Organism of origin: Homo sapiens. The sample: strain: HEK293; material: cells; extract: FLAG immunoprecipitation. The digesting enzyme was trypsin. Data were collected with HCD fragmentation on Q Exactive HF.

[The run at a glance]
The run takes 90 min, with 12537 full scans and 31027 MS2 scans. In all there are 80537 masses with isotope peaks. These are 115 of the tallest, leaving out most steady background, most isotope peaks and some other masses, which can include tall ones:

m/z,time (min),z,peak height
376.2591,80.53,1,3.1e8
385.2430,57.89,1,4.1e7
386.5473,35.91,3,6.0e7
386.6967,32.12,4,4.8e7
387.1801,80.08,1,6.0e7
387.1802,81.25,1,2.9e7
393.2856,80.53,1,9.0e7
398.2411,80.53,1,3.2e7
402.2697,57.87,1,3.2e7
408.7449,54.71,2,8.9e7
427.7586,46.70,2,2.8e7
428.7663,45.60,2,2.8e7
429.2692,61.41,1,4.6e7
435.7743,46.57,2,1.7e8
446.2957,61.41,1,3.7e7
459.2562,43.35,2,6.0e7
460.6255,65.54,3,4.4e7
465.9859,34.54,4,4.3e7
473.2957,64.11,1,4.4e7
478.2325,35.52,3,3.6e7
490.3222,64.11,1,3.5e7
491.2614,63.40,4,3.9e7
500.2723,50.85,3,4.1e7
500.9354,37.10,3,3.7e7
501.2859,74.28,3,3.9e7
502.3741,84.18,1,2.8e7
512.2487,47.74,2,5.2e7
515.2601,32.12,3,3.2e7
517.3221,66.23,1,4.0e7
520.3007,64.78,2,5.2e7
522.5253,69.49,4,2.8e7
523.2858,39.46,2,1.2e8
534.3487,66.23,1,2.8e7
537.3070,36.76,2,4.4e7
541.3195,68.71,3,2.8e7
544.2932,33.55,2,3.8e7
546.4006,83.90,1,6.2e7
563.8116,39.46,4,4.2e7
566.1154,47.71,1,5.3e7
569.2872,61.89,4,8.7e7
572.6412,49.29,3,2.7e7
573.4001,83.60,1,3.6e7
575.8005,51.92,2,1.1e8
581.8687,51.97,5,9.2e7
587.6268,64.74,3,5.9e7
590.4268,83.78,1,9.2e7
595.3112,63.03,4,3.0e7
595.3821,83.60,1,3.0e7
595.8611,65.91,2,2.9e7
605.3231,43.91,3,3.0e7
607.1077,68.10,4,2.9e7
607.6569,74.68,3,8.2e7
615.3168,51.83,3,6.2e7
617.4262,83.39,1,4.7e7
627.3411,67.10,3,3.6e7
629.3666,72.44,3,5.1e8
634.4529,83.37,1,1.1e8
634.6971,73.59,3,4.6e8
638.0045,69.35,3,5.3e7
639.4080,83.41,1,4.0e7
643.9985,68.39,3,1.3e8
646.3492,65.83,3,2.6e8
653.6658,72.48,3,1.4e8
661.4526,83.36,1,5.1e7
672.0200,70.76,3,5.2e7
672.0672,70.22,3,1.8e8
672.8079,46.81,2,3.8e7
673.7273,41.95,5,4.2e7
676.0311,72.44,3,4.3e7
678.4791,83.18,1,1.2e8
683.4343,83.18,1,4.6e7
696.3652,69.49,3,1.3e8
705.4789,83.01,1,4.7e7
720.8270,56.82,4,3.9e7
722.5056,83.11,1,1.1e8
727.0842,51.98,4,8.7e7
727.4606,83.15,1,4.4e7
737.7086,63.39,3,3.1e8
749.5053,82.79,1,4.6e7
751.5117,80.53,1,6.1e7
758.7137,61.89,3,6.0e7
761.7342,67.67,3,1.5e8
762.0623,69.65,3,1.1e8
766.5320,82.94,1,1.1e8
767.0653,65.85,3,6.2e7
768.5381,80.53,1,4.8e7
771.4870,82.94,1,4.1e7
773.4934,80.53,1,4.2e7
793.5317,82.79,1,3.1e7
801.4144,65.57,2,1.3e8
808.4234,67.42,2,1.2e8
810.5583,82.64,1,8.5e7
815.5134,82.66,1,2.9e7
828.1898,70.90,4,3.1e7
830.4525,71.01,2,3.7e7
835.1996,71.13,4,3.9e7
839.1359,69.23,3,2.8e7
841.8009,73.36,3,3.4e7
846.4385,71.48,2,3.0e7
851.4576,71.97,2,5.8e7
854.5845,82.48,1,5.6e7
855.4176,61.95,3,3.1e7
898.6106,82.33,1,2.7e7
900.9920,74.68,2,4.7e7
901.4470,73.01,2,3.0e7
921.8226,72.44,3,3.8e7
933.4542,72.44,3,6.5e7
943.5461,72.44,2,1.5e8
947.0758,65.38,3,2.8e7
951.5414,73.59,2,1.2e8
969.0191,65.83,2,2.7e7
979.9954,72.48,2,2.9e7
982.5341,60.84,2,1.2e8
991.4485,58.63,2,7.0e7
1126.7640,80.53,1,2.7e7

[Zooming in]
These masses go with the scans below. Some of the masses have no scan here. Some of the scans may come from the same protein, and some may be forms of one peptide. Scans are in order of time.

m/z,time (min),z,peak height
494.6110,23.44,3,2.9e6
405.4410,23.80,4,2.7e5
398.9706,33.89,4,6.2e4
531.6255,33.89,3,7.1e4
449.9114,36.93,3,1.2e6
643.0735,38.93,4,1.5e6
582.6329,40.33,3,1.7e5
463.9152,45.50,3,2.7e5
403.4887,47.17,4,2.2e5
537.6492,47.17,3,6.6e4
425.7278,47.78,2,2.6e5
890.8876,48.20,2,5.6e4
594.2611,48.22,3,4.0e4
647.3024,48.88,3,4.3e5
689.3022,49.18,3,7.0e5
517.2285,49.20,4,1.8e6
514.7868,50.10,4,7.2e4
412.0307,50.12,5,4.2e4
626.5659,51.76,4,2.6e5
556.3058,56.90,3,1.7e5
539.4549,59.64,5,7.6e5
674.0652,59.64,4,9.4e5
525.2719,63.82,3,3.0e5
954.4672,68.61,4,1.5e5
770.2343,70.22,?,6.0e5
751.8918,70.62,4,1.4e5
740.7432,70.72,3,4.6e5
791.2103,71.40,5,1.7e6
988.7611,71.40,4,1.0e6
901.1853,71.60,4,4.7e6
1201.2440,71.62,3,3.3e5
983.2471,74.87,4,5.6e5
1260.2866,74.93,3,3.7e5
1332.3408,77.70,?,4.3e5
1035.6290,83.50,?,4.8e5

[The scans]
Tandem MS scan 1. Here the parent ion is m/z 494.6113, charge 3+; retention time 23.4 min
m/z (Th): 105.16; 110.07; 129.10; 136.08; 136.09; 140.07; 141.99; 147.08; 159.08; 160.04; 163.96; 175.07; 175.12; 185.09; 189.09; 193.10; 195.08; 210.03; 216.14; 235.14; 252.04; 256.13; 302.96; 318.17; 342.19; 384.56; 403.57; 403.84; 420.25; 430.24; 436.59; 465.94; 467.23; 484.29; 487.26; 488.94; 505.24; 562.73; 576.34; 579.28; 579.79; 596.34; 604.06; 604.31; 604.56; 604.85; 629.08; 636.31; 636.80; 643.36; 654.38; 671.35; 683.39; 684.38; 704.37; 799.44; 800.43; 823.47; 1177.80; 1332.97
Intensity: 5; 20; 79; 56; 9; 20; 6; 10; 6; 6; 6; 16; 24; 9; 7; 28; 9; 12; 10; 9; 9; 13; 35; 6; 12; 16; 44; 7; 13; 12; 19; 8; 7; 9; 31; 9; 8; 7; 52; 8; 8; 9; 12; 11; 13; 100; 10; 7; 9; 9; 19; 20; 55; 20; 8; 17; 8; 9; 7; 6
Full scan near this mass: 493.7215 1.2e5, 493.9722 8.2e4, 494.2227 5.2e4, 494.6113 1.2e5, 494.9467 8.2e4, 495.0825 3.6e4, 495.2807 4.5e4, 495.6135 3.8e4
Ion assignments: 175.12 -> y1 +R; 643.36 -> y5; 420.25 -> y7 2+ +PV; 484.29 -> y8 2+ +K; 576.34 -> y10 2+ +PS; 604.85 -> y11 2+ +G; 403.57 -> y11 3+; 654.38 -> y12 2+ +V; 436.59 -> y12 3+; 175.07 -> b2 +SS; 256.13 -> b3-H2O; 147.08 -> a2; 596.34 -> int. PSKPVS
Interpretation: SSVGPSKPVSQPRR (confidence 99%)

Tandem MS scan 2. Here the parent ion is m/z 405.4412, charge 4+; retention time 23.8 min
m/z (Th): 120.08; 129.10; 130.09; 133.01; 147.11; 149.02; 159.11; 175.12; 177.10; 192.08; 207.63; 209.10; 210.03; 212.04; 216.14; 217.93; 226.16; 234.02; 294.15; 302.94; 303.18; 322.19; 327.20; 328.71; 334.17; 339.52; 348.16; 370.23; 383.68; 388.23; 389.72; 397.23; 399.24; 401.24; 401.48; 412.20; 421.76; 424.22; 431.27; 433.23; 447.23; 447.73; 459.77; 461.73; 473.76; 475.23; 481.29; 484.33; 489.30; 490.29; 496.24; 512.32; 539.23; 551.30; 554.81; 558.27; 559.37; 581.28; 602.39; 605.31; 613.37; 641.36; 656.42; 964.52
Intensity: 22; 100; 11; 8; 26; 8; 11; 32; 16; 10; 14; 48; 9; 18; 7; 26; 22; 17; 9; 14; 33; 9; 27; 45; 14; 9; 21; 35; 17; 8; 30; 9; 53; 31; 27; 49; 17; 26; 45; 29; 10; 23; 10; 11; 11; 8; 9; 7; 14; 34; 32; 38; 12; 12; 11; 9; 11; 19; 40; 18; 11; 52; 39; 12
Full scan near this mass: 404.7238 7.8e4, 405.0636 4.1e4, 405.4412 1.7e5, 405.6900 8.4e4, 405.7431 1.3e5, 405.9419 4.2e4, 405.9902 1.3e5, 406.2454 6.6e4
Ion assignments: 147.11 -> y1 +K; 294.15 -> y2 +M[+15.9949]; 539.23 -> y4 +NM; 558.27 -> b6; 348.16 -> b7 2+ +H; 383.68 -> b8 2+ +A; 412.20 -> b9 2+ +G; 461.73 -> b10 2+ +V; 129.10 -> y1-H2O; 130.09 -> y1-NH3; 496.24 -> b11-H2O 2+
Interpretation: SRADAGHAGVSANMM[+15.9949]K (confidence 75%); SRADAGHAGVSANM[+15.9949]MK (confidence 15%)
Probable second peptide in the scan: RLEIEHSVPKKQR (4+), giving 175.12 -> y1; 303.18 -> y2; 399.24 -> b3; 431.27 -> y3; 512.32 -> b4; 559.37 -> y4; 641.36 -> b5; 656.42 -> y5

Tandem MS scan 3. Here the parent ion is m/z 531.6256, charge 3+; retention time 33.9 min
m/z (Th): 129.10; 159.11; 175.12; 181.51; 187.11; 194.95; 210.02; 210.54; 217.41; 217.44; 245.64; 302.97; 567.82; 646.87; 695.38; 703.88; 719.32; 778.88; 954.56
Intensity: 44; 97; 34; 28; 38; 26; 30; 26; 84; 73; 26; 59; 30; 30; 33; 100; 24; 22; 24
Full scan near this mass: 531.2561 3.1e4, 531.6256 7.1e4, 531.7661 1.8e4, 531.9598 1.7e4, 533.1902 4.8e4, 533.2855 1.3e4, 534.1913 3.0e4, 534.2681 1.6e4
Ion assignments: 175.12 -> y1 +R; 567.82 -> y10 2+; 646.87 -> y12 2+ +SA; 703.88 -> y13 2+ +N; 187.11 -> b2 +SV; 695.38 -> y13-NH3 2+; 159.11 -> a2
Interpretation: SVNSAGLHTVQRAPR (confidence 90%)

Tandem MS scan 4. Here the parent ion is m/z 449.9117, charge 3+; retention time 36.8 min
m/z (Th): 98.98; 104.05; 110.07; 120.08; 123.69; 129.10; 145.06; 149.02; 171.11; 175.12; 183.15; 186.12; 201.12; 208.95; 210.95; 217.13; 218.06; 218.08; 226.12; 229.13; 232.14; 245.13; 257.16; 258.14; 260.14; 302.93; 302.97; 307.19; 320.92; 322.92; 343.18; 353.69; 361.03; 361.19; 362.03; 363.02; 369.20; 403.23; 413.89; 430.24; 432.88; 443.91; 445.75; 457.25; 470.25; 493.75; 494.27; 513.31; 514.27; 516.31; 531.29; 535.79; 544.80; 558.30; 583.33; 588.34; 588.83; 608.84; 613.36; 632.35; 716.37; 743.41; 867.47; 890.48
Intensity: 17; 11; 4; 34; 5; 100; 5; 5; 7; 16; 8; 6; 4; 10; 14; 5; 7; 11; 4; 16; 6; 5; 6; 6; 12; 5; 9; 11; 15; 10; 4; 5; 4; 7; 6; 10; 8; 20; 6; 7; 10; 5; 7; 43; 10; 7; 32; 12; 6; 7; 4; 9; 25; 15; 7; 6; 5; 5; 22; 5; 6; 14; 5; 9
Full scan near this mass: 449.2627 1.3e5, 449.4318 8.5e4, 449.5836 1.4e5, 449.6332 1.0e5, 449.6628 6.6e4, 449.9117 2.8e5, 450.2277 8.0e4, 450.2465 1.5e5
Ion assignments: 175.12 -> y1 +R; 457.25 -> y4 +PGQ; 229.13 -> y4 2+; 558.30 -> y5 +T; 743.41 -> y7 +GK; 890.48 -> y8 +F; 445.75 -> y8 2+; 494.27 -> y9 2+ +P; 544.80 -> y10 2+ +T; 608.84 -> y11 2+ +K; 260.14 -> b2 +MK; 361.19 -> b3 +T; 535.79 -> y10-H2O 2+; 343.18 -> b3-H2O; 514.27 -> b10-H2O 2+; 443.91 -> parent-H2O 3+; 430.24 -> int. PFGK; 531.29 -> int. PFGKT; 104.05 -> M immonium; 120.08 -> F immonium
Interpretation: MKTPFGKTPGQR (confidence 99%)

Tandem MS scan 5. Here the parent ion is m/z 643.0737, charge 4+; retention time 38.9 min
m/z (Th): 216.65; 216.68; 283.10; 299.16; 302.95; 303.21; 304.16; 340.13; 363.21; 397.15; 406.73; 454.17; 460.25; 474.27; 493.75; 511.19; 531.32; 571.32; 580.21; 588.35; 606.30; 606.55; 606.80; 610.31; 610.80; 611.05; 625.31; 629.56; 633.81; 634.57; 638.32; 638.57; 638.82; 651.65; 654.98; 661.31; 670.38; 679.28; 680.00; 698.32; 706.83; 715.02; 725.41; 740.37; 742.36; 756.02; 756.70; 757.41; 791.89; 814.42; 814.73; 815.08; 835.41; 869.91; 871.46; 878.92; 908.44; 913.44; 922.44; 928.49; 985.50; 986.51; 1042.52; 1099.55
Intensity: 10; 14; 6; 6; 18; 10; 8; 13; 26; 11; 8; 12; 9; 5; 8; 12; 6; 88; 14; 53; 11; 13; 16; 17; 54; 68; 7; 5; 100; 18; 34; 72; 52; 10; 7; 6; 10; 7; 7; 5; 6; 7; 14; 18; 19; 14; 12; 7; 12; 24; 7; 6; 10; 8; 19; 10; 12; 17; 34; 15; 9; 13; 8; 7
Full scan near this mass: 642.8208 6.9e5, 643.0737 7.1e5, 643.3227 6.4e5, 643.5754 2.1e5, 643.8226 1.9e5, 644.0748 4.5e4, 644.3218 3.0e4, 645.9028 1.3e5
Ion assignments: -
Interpretation: no confident match
Several fragments fit a peptide of similar m/z: QGGGGGGGSVPGIER (2+), giving 304.16 -> y2; 474.27 -> y4; 571.32 -> y5; 670.38 -> y6; 757.41 -> y7; 871.46 -> y9; 928.49 -> y10; 985.50 -> y11; 1042.52 -> y12; 1099.55 -> y13

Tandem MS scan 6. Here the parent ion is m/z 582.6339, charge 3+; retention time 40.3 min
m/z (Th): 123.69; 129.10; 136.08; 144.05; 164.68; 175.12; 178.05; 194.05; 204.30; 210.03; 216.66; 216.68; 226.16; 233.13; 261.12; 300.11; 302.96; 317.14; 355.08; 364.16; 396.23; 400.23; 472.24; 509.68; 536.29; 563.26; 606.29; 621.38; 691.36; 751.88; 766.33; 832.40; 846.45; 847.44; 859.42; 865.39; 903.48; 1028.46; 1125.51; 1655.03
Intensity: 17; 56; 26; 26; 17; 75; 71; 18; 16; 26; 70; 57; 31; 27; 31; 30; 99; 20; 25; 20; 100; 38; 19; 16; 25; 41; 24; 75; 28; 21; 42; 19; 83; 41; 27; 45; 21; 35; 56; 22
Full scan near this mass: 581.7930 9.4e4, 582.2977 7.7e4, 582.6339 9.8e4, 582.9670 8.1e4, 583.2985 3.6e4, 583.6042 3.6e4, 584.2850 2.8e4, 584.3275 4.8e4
Ion assignments: 364.16 -> y3 +C[+57.0215]GK; 606.29 -> y5 +LE; 766.33 -> y6 +C[+57.0215]; 865.39 -> y7 +V; 1028.46 -> y8 +Y; 1125.51 -> y9 +P; 563.26 -> y9 2+; 396.23 -> b4; 621.38 -> b6 +PK; 129.10 -> y1-H2O; 136.08 -> Y immonium
Interpretation: RAPAPKPYVC[+57.0215]LEC[+57.0215]GK (confidence 99%)

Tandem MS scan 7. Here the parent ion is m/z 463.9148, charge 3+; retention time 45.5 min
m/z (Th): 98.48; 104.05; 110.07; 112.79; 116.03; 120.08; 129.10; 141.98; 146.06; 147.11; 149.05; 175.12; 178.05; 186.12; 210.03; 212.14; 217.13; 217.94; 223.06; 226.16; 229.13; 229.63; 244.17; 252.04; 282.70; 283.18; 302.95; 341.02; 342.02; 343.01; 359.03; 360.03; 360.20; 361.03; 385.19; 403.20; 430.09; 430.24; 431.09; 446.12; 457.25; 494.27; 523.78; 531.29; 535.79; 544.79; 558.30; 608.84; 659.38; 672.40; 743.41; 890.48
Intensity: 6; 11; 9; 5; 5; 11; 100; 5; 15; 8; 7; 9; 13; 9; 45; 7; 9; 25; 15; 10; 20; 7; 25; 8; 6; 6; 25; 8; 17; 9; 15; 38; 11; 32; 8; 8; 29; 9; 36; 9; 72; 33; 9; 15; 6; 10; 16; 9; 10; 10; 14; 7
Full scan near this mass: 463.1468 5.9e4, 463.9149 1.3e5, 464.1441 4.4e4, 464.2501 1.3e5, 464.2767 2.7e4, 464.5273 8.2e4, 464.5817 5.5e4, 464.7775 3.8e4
Relative to scan 4, this peptide measures about 42.01 Da heavier. Recurring here: scan 4's y4, y4 2+, y5, y7, y8, y9 2+, y10 2+ and y11 2+. Shifted by that mass: scan 4's b3 to 403.20.
Ion assignments: 175.12 -> y1 +R; 360.20 -> y3 +GQ; 457.25 -> y4 +P; 229.13 -> y4 2+; 558.30 -> y5 +T; 743.41 -> y7 +GK; 890.48 -> y8 +F; 494.27 -> y9 2+ +P; 544.79 -> y10 2+ +T; 608.84 -> y11 2+ +K; 403.20 -> b3 +[+42.0106]-MKT; 535.79 -> y10-H2O 2+; 385.19 -> b3-H2O; 146.06 -> a1; 430.24 -> int. PFGK; 531.29 -> int. PFGKT; 104.05 -> M immonium; 120.08 -> F immonium
Interpretation: [+42.0106]-MKTPFGKTPGQR (confidence 95%)

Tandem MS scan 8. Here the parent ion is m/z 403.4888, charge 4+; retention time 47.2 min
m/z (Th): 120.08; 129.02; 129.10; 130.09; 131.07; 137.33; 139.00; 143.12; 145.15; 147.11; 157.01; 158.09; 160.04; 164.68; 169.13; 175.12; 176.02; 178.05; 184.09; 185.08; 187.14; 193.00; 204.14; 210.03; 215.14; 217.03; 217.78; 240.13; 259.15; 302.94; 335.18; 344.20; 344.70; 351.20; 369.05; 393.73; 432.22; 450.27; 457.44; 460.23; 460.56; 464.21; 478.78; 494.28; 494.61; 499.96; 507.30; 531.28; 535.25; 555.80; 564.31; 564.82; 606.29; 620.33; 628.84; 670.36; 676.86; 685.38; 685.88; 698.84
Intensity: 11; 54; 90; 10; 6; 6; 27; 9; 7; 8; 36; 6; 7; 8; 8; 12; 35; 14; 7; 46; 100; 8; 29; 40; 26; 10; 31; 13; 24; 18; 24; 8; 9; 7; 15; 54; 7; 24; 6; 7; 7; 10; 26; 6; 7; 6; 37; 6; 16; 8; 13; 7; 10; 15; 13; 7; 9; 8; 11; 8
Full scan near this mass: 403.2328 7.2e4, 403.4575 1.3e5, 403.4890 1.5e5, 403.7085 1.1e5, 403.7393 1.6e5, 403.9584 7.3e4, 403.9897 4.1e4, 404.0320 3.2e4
Ion assignments: 175.12 -> y1 +R; 531.28 -> y4 +ENL; 344.20 -> y5 2+ +R; 393.73 -> y6 2+ +V; 450.27 -> y7 2+ +L; 478.78 -> y8 2+ +G; 507.30 -> y9 2+ +G; 564.31 -> y10 2+ +N; 628.84 -> y11 2+ +E; 685.38 -> y12 2+ +L; 499.96 -> y13 3+ +K; 158.09 -> y1-NH3; 670.36 -> y5-NH3; 555.80 -> y10-NH3 2+; 620.33 -> y11-NH3 2+; 676.86 -> y12-NH3 2+; 169.13 -> b3-H2O 2+; 685.88 -> y12 2+ isotope
Interpretation: LKLENGGLVRENLR (confidence 99%)
Probable second peptide in the scan: TIEKFEKEAAEMGK (4+), giving 147.11 -> y1; 204.14 -> y2; 215.14 -> b2; 335.18 -> y3; 464.21 -> y4; 535.25 -> y5; 606.29 -> y6

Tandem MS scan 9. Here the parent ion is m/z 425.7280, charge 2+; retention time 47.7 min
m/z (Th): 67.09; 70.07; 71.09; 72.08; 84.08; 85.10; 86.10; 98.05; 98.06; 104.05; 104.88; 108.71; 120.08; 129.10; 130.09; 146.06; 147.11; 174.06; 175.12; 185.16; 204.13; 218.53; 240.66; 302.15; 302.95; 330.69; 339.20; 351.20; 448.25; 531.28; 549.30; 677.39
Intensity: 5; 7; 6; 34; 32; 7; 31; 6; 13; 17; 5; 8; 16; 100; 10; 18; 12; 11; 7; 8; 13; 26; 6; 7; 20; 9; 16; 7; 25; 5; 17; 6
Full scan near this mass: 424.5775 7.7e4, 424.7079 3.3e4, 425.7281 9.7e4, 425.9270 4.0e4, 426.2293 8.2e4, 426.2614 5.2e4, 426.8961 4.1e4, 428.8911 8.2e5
Against scan 7, the neutral mass is about 539.28 Da lighter. Shifted by that mass, divided by the ion's charge: that scan's y7 to 204.13 (y2 here), y8 to 351.20 (y3 here), y11 2+ to 339.20 (y6 2+ here).
Ion assignments: 147.11 -> y1 +K; 204.13 -> y2 +G; 351.20 -> y3 +F; 448.25 -> y4 +P; 549.30 -> y5 +T; 677.39 -> y6 +K; 339.20 -> y6 2+; 174.06 -> b1 +[+42.0106]-M; 302.15 -> b2 +K; 129.10 -> y1-H2O; 130.09 -> y1-NH3; 330.69 -> y6-NH3 2+; 146.06 -> a1; 70.07 -> P immonium; 84.08 -> K-NH3 immonium; 104.05 -> M immonium; 120.08 -> F immonium
Interpretation: [+42.0106]-MKTPFGK (confidence 99%)

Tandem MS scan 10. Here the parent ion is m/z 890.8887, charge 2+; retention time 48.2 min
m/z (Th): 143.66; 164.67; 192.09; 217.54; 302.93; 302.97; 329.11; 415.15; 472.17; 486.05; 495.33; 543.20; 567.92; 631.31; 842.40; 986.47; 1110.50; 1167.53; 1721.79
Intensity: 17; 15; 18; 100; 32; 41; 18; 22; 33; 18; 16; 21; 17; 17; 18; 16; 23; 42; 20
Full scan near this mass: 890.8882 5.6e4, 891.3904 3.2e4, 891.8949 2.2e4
Ion assignments: 631.31 -> y6; 842.40 -> y9 +PGG; 1110.50 -> y13; 1167.53 -> y14 +G; 415.15 -> b4; 472.17 -> b5 +G; 543.20 -> b6 +A
Interpretation: [+42.0106]-ADDAGAAGGPGGPGGPGMGNR (confidence 90%)

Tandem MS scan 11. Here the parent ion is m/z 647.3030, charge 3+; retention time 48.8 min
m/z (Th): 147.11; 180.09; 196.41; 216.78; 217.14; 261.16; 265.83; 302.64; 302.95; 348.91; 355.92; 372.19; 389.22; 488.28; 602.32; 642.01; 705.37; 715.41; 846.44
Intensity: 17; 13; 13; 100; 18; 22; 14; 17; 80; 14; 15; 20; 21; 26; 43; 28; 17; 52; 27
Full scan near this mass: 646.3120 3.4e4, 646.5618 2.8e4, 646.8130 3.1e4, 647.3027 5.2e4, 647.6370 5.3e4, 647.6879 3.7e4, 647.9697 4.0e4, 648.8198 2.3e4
Ion assignments: 147.11 -> y1 +K; 261.16 -> y2 +N; 389.22 -> y3 +Q; 488.28 -> y4 +V; 602.32 -> y5 +N; 715.41 -> y6 +L; 372.19 -> y3-NH3
Interpretation: MSM[+15.9949]KEVDEQMLNVQNK (confidence 50%); M[+15.9949]SMKEVDEQMLNVQNK (confidence 35%)

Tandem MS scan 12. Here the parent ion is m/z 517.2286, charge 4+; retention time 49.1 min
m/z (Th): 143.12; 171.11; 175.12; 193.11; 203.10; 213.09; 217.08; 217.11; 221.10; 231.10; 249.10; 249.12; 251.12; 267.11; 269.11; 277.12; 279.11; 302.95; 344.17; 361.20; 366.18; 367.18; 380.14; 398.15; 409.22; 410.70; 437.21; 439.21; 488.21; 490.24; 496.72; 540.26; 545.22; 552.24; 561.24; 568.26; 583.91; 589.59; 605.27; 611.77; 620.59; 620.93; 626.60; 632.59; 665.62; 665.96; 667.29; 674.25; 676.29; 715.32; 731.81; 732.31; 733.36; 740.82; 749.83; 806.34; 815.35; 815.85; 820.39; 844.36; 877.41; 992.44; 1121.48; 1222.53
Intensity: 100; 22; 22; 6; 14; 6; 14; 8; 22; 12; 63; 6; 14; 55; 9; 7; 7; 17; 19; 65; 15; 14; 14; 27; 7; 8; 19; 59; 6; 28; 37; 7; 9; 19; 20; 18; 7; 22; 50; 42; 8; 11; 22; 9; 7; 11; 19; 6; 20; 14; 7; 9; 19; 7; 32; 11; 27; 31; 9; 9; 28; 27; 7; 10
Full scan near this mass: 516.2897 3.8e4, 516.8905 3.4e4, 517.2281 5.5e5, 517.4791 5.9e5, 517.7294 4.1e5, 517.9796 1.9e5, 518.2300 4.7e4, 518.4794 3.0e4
Ion assignments: 175.12 -> y1 +R; 361.20 -> y2 +W; 490.24 -> y3 +E; 605.27 -> y4 +D; 733.36 -> y5 +K; 367.18 -> y5 2+; 820.39 -> y6 +S; 410.70 -> y6 2+; 877.41 -> y7 +G; 439.21 -> y7 2+; 992.44 -> y8 +D; 496.72 -> y8 2+; 1121.48 -> y9 +E; 561.24 -> y9 2+; 1222.53 -> y10 +T; 611.77 -> y10 2+; 676.29 -> y11 2+ +E; 749.83 -> y12 2+ +F; 815.35 -> y13 2+ +M; 589.59 -> y14 3+ +H; 632.59 -> y15 3+ +E; 665.62 -> y16 3+ +V; 171.11 -> b2 +AV; 437.21 -> b4 +EH; 568.26 -> b5 +M; 715.32 -> b6 +F; 844.36 -> b7 +E; 344.17 -> y2-NH3; 488.21 -> y8-NH3 2+; 552.24 -> y9-H2O 2+; 667.29 -> y11-H2O 2+; 740.82 -> y12-H2O 2+; 806.34 -> y13-H2O 2+; 143.12 -> a2; 409.22 -> a4; 540.26 -> a5; 203.10 -> int. ET-CO; 213.09 -> int. ET-H2O; 231.10 -> int. ET; 249.10 -> int. EH-H2O; 249.12 -> int. FE-CO; 251.12 -> int. MF-CO; 267.11 -> int. EH; 269.11 -> int. HM; 277.12 -> int. FE; 279.11 -> int. MF; 366.18 -> int. VEH; 380.14 -> int. EHM-H2O; 398.15 -> int. EHM; 545.22 -> int. EHMF; 665.96 -> y16 3+ isotope; 815.85 -> y13 2+ isotope
Interpretation: AVEHMFETEDGSKDEWR (confidence 99%)

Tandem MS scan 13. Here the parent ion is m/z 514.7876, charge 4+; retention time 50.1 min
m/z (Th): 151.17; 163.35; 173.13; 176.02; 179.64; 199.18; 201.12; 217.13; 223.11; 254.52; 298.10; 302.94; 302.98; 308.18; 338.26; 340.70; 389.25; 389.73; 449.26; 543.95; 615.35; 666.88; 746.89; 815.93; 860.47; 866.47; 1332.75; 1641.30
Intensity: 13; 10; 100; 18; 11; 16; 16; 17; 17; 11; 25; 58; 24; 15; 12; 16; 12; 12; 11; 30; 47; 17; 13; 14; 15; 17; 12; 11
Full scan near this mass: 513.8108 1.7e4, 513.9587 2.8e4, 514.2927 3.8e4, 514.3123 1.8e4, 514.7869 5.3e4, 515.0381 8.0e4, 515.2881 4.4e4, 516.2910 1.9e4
Ion assignments: 389.73 -> y6 2+; 1332.75 -> y11; 666.88 -> y11 2+; 543.95 -> y13 3+ +HC[+57.0215]; 201.12 -> b2 +TV; 389.25 -> y3-H2O; 173.13 -> a2
Interpretation: TVLIHC[+57.0215]PEKISENKFLK (confidence 90%)

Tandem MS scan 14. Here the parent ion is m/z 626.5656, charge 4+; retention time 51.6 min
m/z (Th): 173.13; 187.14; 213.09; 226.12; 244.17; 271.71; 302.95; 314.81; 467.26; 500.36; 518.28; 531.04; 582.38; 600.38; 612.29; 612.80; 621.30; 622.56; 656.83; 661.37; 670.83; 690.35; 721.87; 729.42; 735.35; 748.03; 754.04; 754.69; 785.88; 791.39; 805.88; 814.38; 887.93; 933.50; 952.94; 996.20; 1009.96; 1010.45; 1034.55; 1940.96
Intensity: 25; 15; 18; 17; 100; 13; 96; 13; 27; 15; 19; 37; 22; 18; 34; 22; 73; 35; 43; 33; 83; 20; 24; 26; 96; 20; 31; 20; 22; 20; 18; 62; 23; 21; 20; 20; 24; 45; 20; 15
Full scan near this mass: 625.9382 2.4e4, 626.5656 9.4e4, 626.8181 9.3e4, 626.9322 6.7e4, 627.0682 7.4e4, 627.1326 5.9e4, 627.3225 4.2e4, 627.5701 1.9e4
Ion assignments: 244.17 -> y2 +PK; 600.38 -> y5 +DKI; 729.42 -> y6 +E; 933.50 -> y8 +GF; 467.26 -> y8 2+; 1034.55 -> y9 +T; 621.30 -> b11 2+; 670.83 -> b12 2+ +V; 735.35 -> b13 2+ +E; 785.88 -> b14 2+ +T; 814.38 -> b15 2+ +G; 887.93 -> b16 2+ +F; 1009.96 -> b18 2+ +ED; 754.04 -> b20 3+ +KI; 612.29 -> b11-H2O 2+; 805.88 -> b15-NH3 2+; 226.12 -> int. QP; 1010.45 -> b18 2+ isotope
Interpretation: DLRRDEQPSGSVETGFEDKIPK (confidence 90%)

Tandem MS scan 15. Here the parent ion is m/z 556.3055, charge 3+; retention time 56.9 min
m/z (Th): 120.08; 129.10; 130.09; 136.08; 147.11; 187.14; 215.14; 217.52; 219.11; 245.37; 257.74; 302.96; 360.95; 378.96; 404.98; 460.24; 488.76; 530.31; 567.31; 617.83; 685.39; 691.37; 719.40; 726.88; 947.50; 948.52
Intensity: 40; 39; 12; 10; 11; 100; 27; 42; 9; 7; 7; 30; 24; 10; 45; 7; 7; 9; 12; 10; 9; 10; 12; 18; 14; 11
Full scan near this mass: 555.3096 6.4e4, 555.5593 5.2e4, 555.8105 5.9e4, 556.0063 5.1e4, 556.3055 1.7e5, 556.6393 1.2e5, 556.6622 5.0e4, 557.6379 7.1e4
Ion assignments: 147.11 -> y1 +K; 719.40 -> y7; 947.50 -> y9 +DL; 567.31 -> y11 2+ +SV; 617.83 -> y12 2+ +T; 691.37 -> y13 2+ +F; 726.88 -> y14 2+ +A; 215.14 -> b2 +TL; 948.52 -> b9; 129.10 -> y1-H2O; 130.09 -> y1-NH3; 187.14 -> a2; 120.08 -> F immonium
Interpretation: TLAFTSVDLTNKATGK (confidence 90%)

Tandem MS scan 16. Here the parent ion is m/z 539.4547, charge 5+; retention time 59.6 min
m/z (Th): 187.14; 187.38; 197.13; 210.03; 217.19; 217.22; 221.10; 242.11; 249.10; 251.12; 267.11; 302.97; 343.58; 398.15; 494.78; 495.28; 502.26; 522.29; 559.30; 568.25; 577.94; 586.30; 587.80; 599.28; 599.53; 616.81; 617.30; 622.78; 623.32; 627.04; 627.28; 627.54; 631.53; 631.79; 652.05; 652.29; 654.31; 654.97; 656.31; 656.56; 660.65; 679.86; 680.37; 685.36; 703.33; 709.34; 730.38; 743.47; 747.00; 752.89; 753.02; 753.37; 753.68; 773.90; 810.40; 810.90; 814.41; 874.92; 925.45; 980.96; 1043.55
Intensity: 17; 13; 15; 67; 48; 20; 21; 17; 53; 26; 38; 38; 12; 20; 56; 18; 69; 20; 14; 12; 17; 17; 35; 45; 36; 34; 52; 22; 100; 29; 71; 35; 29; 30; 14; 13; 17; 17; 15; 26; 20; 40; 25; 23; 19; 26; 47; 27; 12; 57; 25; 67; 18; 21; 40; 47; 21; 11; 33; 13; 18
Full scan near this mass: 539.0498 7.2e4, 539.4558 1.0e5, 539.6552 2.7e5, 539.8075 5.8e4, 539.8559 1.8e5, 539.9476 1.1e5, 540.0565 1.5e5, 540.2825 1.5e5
Against scan 12, the neutral mass is about 627.35 Da heavier. Shared peaks include that scan's b5. Moved by the same mass, divided by the ion's charge: that scan's y7 2+ to 752.89 (y13 2+ here), y8 2+ to 810.40 (y14 2+ here), y9 2+ to 874.92 (y15 2+ here), y10 2+ to 925.45 (y16 2+ here).
Ion assignments: 494.78 -> y8 2+; 559.30 -> y9 2+ +E; 616.81 -> y10 2+ +D; 752.89 -> y13 2+ +GSK; 502.26 -> y13 3+; 810.40 -> y14 2+ +D; 874.92 -> y15 2+ +E; 925.45 -> y16 2+ +T; 617.30 -> y16 3+; 709.34 -> y18 3+ +FE; 753.02 -> y19 3+ +M; 568.25 -> b5; 980.96 -> y17-H2O 2+; 398.15 -> int. EHM; 810.90 -> y14 2+ isotope
Interpretation: AVEHMFETEDGSKDEWRGMVLAR (confidence 90%)

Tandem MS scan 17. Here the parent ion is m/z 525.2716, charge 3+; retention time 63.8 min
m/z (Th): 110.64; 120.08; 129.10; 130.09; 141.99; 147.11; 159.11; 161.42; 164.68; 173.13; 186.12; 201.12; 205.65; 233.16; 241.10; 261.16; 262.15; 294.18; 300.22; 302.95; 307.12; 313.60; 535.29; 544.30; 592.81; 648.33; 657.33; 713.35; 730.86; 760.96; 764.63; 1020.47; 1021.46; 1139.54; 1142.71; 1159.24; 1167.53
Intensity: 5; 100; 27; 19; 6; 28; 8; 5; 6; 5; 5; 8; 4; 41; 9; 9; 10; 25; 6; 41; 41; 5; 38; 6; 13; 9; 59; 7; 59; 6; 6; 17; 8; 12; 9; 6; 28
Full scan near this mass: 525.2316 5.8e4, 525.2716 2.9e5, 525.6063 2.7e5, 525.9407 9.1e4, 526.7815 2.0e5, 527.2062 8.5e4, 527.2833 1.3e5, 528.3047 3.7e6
Ion assignments: 147.11 -> y1 +K; 294.18 -> y2 +F; 535.29 -> y9 2+; 592.81 -> y10 2+ +D; 657.33 -> y11 2+ +E; 730.86 -> y12 2+ +F; 261.16 -> b2 +LF; 129.10 -> y1-H2O; 130.09 -> y1-NH3; 648.33 -> y11-H2O 2+; 233.16 -> a2; 173.13 -> int. SL-CO; 201.12 -> int. SL; 120.08 -> F immonium
Interpretation: LFEDQRFGSSLFK (confidence 99%)

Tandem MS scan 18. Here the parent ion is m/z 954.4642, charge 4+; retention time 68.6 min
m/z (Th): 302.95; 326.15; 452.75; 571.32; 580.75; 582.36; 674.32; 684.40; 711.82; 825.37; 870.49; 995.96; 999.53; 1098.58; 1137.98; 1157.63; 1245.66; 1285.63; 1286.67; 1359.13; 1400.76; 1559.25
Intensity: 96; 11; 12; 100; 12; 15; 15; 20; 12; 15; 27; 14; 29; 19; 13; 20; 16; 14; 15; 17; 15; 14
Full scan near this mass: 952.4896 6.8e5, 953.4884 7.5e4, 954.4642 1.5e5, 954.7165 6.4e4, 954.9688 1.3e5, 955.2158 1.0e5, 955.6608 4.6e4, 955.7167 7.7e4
Ion assignments: 571.32 -> y5; 684.40 -> y6 +I; 870.49 -> y7 +W; 999.53 -> y8 +E; 1098.58 -> y9 +V; 1245.66 -> y10 +F; 711.82 -> b12 2+; 825.37 -> b14 2+ +LN; 995.96 -> b17 2+ +VQN; 1359.13 -> b23 2+; 674.32 -> b6-NH3; 326.15 -> int. PNN
Interpretation: GRMSMKEVDEQMLNVQNKNSSYFVEWIPNNVK (confidence 90%)

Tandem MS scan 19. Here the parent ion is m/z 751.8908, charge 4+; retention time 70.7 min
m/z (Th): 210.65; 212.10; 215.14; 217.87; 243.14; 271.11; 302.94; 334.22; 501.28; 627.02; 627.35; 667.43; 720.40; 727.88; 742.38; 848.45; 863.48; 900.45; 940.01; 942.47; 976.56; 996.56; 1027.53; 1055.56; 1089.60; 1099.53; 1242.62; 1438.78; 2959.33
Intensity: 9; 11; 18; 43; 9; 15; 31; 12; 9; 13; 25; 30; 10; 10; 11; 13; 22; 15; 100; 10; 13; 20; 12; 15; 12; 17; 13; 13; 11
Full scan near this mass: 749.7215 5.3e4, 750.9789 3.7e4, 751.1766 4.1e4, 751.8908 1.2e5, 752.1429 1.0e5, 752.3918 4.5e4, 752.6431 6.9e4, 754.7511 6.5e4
Ion assignments: 667.43 -> y6; 334.22 -> y6 2+; 1055.56 -> y9 +C[+57.0215]DI; 940.01 -> y17 2+; 627.02 -> y17 3+; 996.56 -> y18 2+ +I; 1089.60 -> y19 2+ +W; 271.11 -> b3-H2O; 212.10 -> int. PN; 627.35 -> y17 3+ isotope
Interpretation: NSSYFVEWIPNNVKTAVC[+57.0215]DIPPRGLK (confidence 60%)

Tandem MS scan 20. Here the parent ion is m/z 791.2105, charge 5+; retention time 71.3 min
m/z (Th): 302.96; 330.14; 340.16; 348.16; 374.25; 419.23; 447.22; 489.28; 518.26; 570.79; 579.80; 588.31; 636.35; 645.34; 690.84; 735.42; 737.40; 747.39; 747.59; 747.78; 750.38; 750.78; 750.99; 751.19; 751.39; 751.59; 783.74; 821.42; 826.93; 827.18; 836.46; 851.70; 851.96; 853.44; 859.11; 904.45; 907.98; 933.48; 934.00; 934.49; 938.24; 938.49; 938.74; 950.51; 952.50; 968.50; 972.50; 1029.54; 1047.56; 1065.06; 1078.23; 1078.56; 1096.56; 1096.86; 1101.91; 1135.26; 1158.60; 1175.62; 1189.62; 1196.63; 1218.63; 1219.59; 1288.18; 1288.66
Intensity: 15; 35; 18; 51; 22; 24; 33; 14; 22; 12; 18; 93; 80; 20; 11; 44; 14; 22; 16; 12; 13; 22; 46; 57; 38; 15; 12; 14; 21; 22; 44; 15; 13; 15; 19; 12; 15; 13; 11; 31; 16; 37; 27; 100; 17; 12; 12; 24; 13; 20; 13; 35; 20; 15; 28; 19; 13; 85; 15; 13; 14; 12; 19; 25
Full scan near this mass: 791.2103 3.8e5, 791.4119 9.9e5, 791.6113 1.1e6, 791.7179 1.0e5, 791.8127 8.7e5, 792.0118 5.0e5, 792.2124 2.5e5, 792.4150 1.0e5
Ion assignments: 374.25 -> y3 +AKR; 489.28 -> y4 +D; 636.35 -> y5 +F; 735.42 -> y6 +V; 836.46 -> y7 +T; 950.51 -> y8 +N; 1078.56 -> y9 +Q; 1175.62 -> y10 +P; 588.31 -> y10 2+; 645.34 -> y11 2+ +N; 737.40 -> y13 2+ +AL; 907.98 -> y16 2+ +NQV; 1078.23 -> y29 3+; 1101.91 -> y30 3+ +A; 933.48 -> y8-NH3; 1158.60 -> y10-NH3; 579.80 -> y10-NH3 2+; 330.14 -> int. PSY-H2O; 340.16 -> int. NPQ; 348.16 -> int. PSY; 419.23 -> int. VAFT; 447.22 -> int. PSYV; 518.26 -> int. PSYVA
Interpretation: TTPSYVAFTDTERLIGDAAKNQVALNPQNTVFDAKR (confidence 90%)

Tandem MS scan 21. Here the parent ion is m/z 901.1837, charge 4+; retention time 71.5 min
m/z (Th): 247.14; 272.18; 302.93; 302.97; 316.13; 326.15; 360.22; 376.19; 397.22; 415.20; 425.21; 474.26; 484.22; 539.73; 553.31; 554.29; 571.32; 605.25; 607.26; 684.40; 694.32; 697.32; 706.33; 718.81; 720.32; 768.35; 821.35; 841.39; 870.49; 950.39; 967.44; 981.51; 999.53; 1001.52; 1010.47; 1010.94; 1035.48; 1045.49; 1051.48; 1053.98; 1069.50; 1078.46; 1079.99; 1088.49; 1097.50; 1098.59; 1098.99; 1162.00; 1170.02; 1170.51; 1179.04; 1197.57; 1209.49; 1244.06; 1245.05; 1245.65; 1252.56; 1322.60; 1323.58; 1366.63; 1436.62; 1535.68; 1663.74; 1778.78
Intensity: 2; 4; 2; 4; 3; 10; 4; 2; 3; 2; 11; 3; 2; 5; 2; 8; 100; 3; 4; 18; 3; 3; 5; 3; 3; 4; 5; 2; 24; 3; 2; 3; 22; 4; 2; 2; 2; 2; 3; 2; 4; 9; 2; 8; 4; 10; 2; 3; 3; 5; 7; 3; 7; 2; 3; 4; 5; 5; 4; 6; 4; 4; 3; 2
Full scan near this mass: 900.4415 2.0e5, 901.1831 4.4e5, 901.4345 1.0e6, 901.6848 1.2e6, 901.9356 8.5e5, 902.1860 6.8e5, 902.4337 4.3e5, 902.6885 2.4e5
Relative to scan 18, this peptide measures about 213.12 Da lighter. The peaks in common include scan 18's y5, y6, y7, y8, y9 and y10. Shifted by that mass, divided by the ion's charge: that scan's b12 2+ to 605.25 (b10 2+ here), b14 2+ to 718.81 (b12 2+ here), b23 2+ to 1252.56 (b21 2+ here).
Ion assignments: 360.22 -> y3 +NVK; 474.26 -> y4 +N; 571.32 -> y5 +P; 684.40 -> y6 +I; 870.49 -> y7 +W; 999.53 -> y8 +E; 1098.59 -> y9 +V; 1245.65 -> y10 +F; 607.26 -> b5; 706.33 -> b6 +V; 821.35 -> b7 +D; 950.39 -> b8 +E; 1078.46 -> b9 +Q; 539.73 -> b9 2+; 1209.49 -> b10 +M; 605.25 -> b10 2+; 1322.60 -> b11 +L; 1436.62 -> b12 +N; 718.81 -> b12 2+; 1535.68 -> b13 +V; 768.35 -> b13 2+; 1663.74 -> b14 +Q; 1010.47 -> b17 2+ +NKN; 1053.98 -> b18 2+ +S; 1097.50 -> b19 2+ +S; 1179.04 -> b20 2+ +Y; 1252.56 -> b21 2+ +F; 1366.63 -> b23 2+ +VE; 554.29 -> y5-NH3; 981.51 -> y8-H2O; 1045.49 -> b18-NH3 2+; 1088.49 -> b19-H2O 2+; 1170.02 -> b20-H2O 2+; 1170.51 -> b20-NH3 2+; 1244.06 -> b21-NH3 2+; 247.14 -> int. FV; 316.13 -> int. EW; 326.15 -> int. PNN; 376.19 -> int. FVE; 415.20 -> int. VEW; 425.21 -> int. PNNV
Interpretation: MSMKEVDEQMLNVQNKNSSYFVEWIPNNVK (confidence 99%)

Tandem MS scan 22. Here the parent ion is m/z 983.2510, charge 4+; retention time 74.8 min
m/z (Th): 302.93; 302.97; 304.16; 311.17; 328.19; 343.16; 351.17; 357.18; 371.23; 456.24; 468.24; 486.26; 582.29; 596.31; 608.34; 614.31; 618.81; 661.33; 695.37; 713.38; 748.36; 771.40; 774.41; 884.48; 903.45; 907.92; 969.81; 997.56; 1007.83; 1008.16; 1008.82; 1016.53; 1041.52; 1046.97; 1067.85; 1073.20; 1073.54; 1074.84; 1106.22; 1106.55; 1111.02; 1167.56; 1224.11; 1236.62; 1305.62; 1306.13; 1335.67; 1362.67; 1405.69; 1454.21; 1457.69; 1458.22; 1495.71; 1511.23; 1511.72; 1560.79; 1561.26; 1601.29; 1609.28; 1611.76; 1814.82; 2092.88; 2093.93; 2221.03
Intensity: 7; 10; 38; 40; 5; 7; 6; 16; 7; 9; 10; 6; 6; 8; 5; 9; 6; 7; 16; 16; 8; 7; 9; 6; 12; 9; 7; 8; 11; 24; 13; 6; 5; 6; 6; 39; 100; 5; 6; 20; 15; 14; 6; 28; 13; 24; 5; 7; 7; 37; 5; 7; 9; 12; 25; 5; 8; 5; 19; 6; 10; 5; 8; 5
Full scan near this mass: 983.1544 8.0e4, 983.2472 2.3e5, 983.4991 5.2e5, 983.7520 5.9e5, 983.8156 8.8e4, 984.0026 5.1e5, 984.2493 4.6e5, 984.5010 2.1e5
Ion assignments: 304.16 -> y2 +ER; 661.33 -> y5 +NKD; 774.41 -> y6 +L; 903.45 -> y7 +E; 1016.53 -> y8 +L; 1236.62 -> y10 +YG; 618.81 -> y10 2+; 1335.67 -> y11 +V; 1495.71 -> y12 +C[+57.0215]; 748.36 -> y12 2+; 1814.82 -> y15 +GFD; 907.92 -> y15 2+; 1046.97 -> y17 2+ +YD; 2221.03 -> y18 +K; 1111.02 -> y18 2+; 1167.56 -> y19 2+ +I; 1224.11 -> y20 2+ +L; 1305.62 -> y21 2+ +Y; 1405.69 -> y23 2+ +SL; 1454.21 -> y24 2+ +P; 969.81 -> y24 3+; 1511.23 -> y25 2+ +N; 1007.83 -> y25 3+; 1560.79 -> y26 2+ +V; 1609.28 -> y27 2+ +P; 1073.20 -> y27 3+; 1106.22 -> y28 3+ +V; 371.23 -> b4; 486.26 -> b5 +D; 614.31 -> b6 +Q; 713.38 -> b7 +V; 1457.69 -> b26 2+; 468.24 -> b5-H2O; 596.31 -> b6-H2O; 695.37 -> b7-H2O; 311.17 -> int. PVN; 328.19 -> int. VLD; 343.16 -> int. DQV; 357.18 -> int. LDQ; 456.24 -> int. VLDQ; 608.34 -> int. PVNPSL; 1008.16 -> y25 3+ isotope; 1073.54 -> y27 3+ isotope; 1106.55 -> y28 3+ isotope; 1306.13 -> y21 2+ isotope; 1511.72 -> y25 2+ isotope
Interpretation: GTVLDQVPVNPSLYLIKYDGFDC[+57.0215]VYGLELNKDER (confidence 99%)

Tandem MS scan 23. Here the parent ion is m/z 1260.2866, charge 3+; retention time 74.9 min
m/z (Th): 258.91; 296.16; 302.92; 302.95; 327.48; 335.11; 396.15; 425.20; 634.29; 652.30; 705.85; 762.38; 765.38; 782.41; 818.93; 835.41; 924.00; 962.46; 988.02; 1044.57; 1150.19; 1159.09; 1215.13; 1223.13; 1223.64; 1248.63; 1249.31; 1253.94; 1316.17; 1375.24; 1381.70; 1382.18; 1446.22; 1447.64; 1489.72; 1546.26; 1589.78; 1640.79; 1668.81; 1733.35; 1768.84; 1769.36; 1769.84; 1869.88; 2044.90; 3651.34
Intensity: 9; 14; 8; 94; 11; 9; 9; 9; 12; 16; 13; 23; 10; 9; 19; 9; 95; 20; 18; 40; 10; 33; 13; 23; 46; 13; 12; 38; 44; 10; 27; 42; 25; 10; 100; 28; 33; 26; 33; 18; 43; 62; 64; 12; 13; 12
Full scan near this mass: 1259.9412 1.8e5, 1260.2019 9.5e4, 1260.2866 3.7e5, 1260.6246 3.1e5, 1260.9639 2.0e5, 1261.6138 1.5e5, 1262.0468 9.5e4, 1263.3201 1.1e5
Ion assignments: 962.46 -> y10; 705.85 -> y13 2+ +ERY; 762.38 -> y14 2+ +I; 818.93 -> y15 2+ +L; 924.00 -> y17 2+ +PL; 988.02 -> y18 2+ +Q; 1044.57 -> y19 2+ +L; 1159.09 -> y21 2+ +ND; 1223.13 -> y22 2+ +Q; 1316.17 -> y23 2+ +W; 1381.70 -> y24 2+ +M; 1446.22 -> y25 2+ +E; 1489.72 -> y26 2+ +S; 1546.26 -> y27 2+ +I; 1589.78 -> y28 2+ +S; 1668.81 -> y30 2+ +GT; 1733.35 -> y31 2+ +E; 1768.84 -> y32 2+ +A; 296.16 -> b3-H2O; 425.20 -> b4-H2O
Interpretation: Q[+0.9840]IAEGTSISEMWQNDLQPLLIERYPGSPGSYAAR (confidence 80%); QIAEGTSISEMWQNDLQPLLIERYPGSPGSYAAR isolated at M+1 (confidence 10%)

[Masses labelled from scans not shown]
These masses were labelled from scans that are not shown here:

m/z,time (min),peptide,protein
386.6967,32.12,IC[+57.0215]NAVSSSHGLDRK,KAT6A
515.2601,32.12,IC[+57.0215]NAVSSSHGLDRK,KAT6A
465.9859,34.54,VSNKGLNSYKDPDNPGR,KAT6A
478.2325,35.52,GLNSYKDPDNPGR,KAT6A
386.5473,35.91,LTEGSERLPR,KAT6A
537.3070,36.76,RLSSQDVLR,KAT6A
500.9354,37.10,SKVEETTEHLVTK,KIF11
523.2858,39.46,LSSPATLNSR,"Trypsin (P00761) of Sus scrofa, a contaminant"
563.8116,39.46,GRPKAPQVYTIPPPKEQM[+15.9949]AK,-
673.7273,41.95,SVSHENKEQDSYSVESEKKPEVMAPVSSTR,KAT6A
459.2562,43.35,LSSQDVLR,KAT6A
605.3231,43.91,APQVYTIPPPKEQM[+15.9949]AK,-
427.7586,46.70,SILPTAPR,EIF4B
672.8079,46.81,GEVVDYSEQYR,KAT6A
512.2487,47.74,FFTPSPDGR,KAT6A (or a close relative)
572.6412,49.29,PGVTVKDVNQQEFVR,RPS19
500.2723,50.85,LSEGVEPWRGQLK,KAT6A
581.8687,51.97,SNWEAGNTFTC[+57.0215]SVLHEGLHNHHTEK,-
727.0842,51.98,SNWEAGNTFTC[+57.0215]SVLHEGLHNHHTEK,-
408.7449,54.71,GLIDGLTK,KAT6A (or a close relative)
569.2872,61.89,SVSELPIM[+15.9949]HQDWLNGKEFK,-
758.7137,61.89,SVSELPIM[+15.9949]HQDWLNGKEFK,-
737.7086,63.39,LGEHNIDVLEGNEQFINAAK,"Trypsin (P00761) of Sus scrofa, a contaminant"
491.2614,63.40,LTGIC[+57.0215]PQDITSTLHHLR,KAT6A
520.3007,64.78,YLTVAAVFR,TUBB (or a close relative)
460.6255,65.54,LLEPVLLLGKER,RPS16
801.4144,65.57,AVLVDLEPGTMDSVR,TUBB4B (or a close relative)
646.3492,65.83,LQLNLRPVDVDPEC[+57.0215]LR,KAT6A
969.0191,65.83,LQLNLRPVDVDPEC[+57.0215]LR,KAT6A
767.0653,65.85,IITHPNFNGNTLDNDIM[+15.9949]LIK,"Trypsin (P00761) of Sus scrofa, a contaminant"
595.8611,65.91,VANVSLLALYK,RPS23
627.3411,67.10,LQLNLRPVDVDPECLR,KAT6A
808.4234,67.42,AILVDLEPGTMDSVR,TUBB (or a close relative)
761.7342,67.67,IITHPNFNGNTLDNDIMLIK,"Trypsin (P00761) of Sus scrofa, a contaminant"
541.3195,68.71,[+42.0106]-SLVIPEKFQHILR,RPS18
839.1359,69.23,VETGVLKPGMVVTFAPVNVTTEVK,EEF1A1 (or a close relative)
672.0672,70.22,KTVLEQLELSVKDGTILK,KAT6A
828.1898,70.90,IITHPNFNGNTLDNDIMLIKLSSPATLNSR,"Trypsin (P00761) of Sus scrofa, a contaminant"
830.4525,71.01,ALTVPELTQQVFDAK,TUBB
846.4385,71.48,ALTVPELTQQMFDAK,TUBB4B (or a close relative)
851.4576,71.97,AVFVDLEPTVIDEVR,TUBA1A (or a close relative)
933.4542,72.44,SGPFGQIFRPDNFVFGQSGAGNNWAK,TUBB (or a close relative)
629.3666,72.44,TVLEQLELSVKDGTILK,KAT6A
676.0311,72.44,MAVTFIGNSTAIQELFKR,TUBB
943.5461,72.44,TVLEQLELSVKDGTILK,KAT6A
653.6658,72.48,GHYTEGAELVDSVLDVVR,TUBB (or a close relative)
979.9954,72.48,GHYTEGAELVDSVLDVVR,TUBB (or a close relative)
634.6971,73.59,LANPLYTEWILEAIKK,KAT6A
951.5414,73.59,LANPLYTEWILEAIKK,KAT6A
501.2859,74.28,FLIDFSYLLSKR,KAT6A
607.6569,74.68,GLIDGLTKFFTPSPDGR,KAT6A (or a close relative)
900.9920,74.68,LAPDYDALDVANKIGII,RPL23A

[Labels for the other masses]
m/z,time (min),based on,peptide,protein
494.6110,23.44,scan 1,SSVGPSKPVSQPRR,SPIN1
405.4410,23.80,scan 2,SRADAGHAGVSANMM[+15.9949]K (site uncertain),SPIN1
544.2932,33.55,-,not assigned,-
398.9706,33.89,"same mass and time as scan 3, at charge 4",SVNSAGLHTVQRAPR,PARD3
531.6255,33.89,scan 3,SVNSAGLHTVQRAPR,PARD3
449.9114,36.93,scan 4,MKTPFGKTPGQR,SPIN1
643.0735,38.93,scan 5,not assigned,-
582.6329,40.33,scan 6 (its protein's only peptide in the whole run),RAPAPKPYVC[+57.0215]LEC[+57.0215]GK,ZNF787 (rests on one peptide)
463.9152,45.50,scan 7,[+42.0106]-MKTPFGKTPGQR,SPIN1
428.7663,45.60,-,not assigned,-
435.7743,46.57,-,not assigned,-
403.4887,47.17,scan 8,LKLENGGLVRENLR,OBI1
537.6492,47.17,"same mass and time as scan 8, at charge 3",LKLENGGLVRENLR,OBI1
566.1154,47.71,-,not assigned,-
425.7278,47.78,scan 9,[+42.0106]-MKTPFGK,SPIN1 (or a close relative)
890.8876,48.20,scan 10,[+42.0106]-ADDAGAAGGPGGPGGPGMGNR,RPS2
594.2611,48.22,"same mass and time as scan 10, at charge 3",[+42.0106]-ADDAGAAGGPGGPGGPGMGNR,RPS2
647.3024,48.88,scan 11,MSM[+15.9949]KEVDEQMLNVQNK (site uncertain),TUBB (or a close relative)
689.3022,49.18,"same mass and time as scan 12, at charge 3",AVEHMFETEDGSKDEWR,SPIN1
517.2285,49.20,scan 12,AVEHMFETEDGSKDEWR,SPIN1
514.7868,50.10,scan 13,TVLIHC[+57.0215]PEKISENKFLK,MTPAP
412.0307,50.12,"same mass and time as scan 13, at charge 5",TVLIHC[+57.0215]PEKISENKFLK,MTPAP
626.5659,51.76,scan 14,DLRRDEQPSGSVETGFEDKIPK,MTPAP
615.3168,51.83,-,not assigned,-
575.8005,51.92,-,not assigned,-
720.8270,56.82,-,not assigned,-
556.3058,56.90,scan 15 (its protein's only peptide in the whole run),TLAFTSVDLTNKATGK,ACOT13 (rests on one peptide)
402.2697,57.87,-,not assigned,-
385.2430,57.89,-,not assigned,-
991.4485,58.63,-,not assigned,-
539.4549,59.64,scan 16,AVEHMFETEDGSKDEWRGMVLAR,SPIN1
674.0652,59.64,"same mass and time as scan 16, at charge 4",AVEHMFETEDGSKDEWRGMVLAR,SPIN1
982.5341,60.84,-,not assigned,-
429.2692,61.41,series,"likely an ethoxylated polymer, in a series 44.026 Da apart in neutral mass",-
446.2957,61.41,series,"likely an ethoxylated polymer, in a series 44.026 Da apart in neutral mass",-
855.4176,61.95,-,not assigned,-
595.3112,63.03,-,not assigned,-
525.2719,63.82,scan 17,LFEDQRFGSSLFK,OBI1
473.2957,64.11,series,"likely an ethoxylated polymer, in a series 44.026 Da apart in neutral mass",-
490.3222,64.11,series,"likely an ethoxylated polymer, in a series 44.026 Da apart in neutral mass",-
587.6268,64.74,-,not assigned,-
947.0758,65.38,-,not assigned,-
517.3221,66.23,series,"likely an ethoxylated polymer, in a series 44.026 Da apart in neutral mass",-
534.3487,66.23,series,"likely an ethoxylated polymer, in a series 44.026 Da apart in neutral mass",-
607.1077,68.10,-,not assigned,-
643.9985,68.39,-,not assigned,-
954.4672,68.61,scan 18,GRMSMKEVDEQMLNVQNKNSSYFVEWIPNNVK,TUBB (or a close relative)
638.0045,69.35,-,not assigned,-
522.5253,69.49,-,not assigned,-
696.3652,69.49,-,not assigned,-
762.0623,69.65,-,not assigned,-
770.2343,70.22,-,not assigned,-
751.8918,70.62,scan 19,NSSYFVEWIPNNVKTAVC[+57.0215]DIPPRGLK (uncertain),"TUBB (or a close relative), if the peptide is right"
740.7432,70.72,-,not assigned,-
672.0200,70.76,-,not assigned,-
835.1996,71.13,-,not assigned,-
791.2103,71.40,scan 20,TTPSYVAFTDTERLIGDAAKNQVALNPQNTVFDAKR,HSPA1A
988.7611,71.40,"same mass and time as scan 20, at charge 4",TTPSYVAFTDTERLIGDAAKNQVALNPQNTVFDAKR,HSPA1A
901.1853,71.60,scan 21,MSMKEVDEQMLNVQNKNSSYFVEWIPNNVK,TUBB (or a close relative)
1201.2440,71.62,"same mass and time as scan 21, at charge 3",MSMKEVDEQMLNVQNKNSSYFVEWIPNNVK,TUBB (or a close relative)
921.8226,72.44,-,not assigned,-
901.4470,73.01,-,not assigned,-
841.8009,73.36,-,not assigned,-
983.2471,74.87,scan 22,GTVLDQVPVNPSLYLIKYDGFDC[+57.0215]VYGLELNKDER,SPIN1
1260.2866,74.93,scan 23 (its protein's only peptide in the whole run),Q[+0.9840]IAEGTSISEMWQNDLQPLLIERYPGSPGSYAAR (uncertain),QPCT (rests on one peptide)
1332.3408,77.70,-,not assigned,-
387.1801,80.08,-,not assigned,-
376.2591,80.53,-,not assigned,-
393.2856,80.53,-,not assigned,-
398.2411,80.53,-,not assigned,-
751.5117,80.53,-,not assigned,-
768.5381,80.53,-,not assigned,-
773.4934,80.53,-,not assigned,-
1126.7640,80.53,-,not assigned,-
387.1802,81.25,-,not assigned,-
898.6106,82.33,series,"likely an ethoxylated polymer, in a series 44.026 Da apart in neutral mass",-
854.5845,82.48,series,"likely an ethoxylated polymer, in a series 44.026 Da apart in neutral mass",-
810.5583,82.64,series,"likely an ethoxylated polymer, in a series 44.026 Da apart in neutral mass",-
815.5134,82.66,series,"likely an ethoxylated polymer, in a series 44.026 Da apart in neutral mass",-
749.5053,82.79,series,"likely an ethoxylated polymer, in a series 44.026 Da apart in neutral mass",-
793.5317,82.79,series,"likely an ethoxylated polymer, in a series 44.026 Da apart in neutral mass",-
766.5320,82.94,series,"likely an ethoxylated polymer, in a series 44.026 Da apart in neutral mass",-
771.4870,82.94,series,"likely an ethoxylated polymer, in a series 44.026 Da apart in neutral mass",-
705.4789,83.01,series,"likely an ethoxylated polymer, in a series 44.026 Da apart in neutral mass",-
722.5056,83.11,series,"likely an ethoxylated polymer, in a series 44.026 Da apart in neutral mass",-
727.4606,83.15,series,"likely an ethoxylated polymer, in a series 44.026 Da apart in neutral mass",-
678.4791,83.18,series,"likely an ethoxylated polymer, in a series 44.026 Da apart in neutral mass",-
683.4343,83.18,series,"likely an ethoxylated polymer, in a series 44.026 Da apart in neutral mass",-
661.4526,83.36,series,"likely an ethoxylated polymer, in a series 44.026 Da apart in neutral mass",-
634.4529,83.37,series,"likely an ethoxylated polymer, in a series 44.026 Da apart in neutral mass",-
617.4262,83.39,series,"likely an ethoxylated polymer, in a series 44.026 Da apart in neutral mass",-
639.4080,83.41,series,"likely an ethoxylated polymer, in a series 44.026 Da apart in neutral mass",-
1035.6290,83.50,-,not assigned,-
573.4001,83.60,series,"likely an ethoxylated polymer, in a series 44.026 Da apart in neutral mass",-
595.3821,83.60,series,"likely an ethoxylated polymer, in a series 44.026 Da apart in neutral mass",-
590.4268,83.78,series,"likely an ethoxylated polymer, in a series 44.026 Da apart in neutral mass",-
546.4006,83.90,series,"likely an ethoxylated polymer, in a series 44.026 Da apart in neutral mass",-
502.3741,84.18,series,"likely an ethoxylated polymer, in a series 44.026 Da apart in neutral mass",-

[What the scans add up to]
- Scans 1, 2, 4, 7, 9, 12, 16 and 22: 7 peptides of Spindlin-1 (SPIN1, Q9Y657). These scans cover residues 1-28, 38-51, 74-107 and 136-158 of its 262 residues. 1 of the peptides could also come from a close relative.
- Scans 8 and 17: 2 peptides of ORC ubiquitin ligase 1 (OBI1, Q5W0B1). These scans cover residues 188-201 and 662-674 of its 726 residues.
- Scans 11, 18 and 21: 3 peptides of Tubulin beta chain (TUBB, P07437). These scans cover residues 319-350 of its 444 residues. Each could also come from a close relative. Scan 19 may belong here too.
- Scans 13 and 14: 2 peptides of Poly(A) RNA polymerase, mitochondrial (MTPAP, Q9NVV4). These scans cover residues 39-60 and 77-93 of its 582 residues.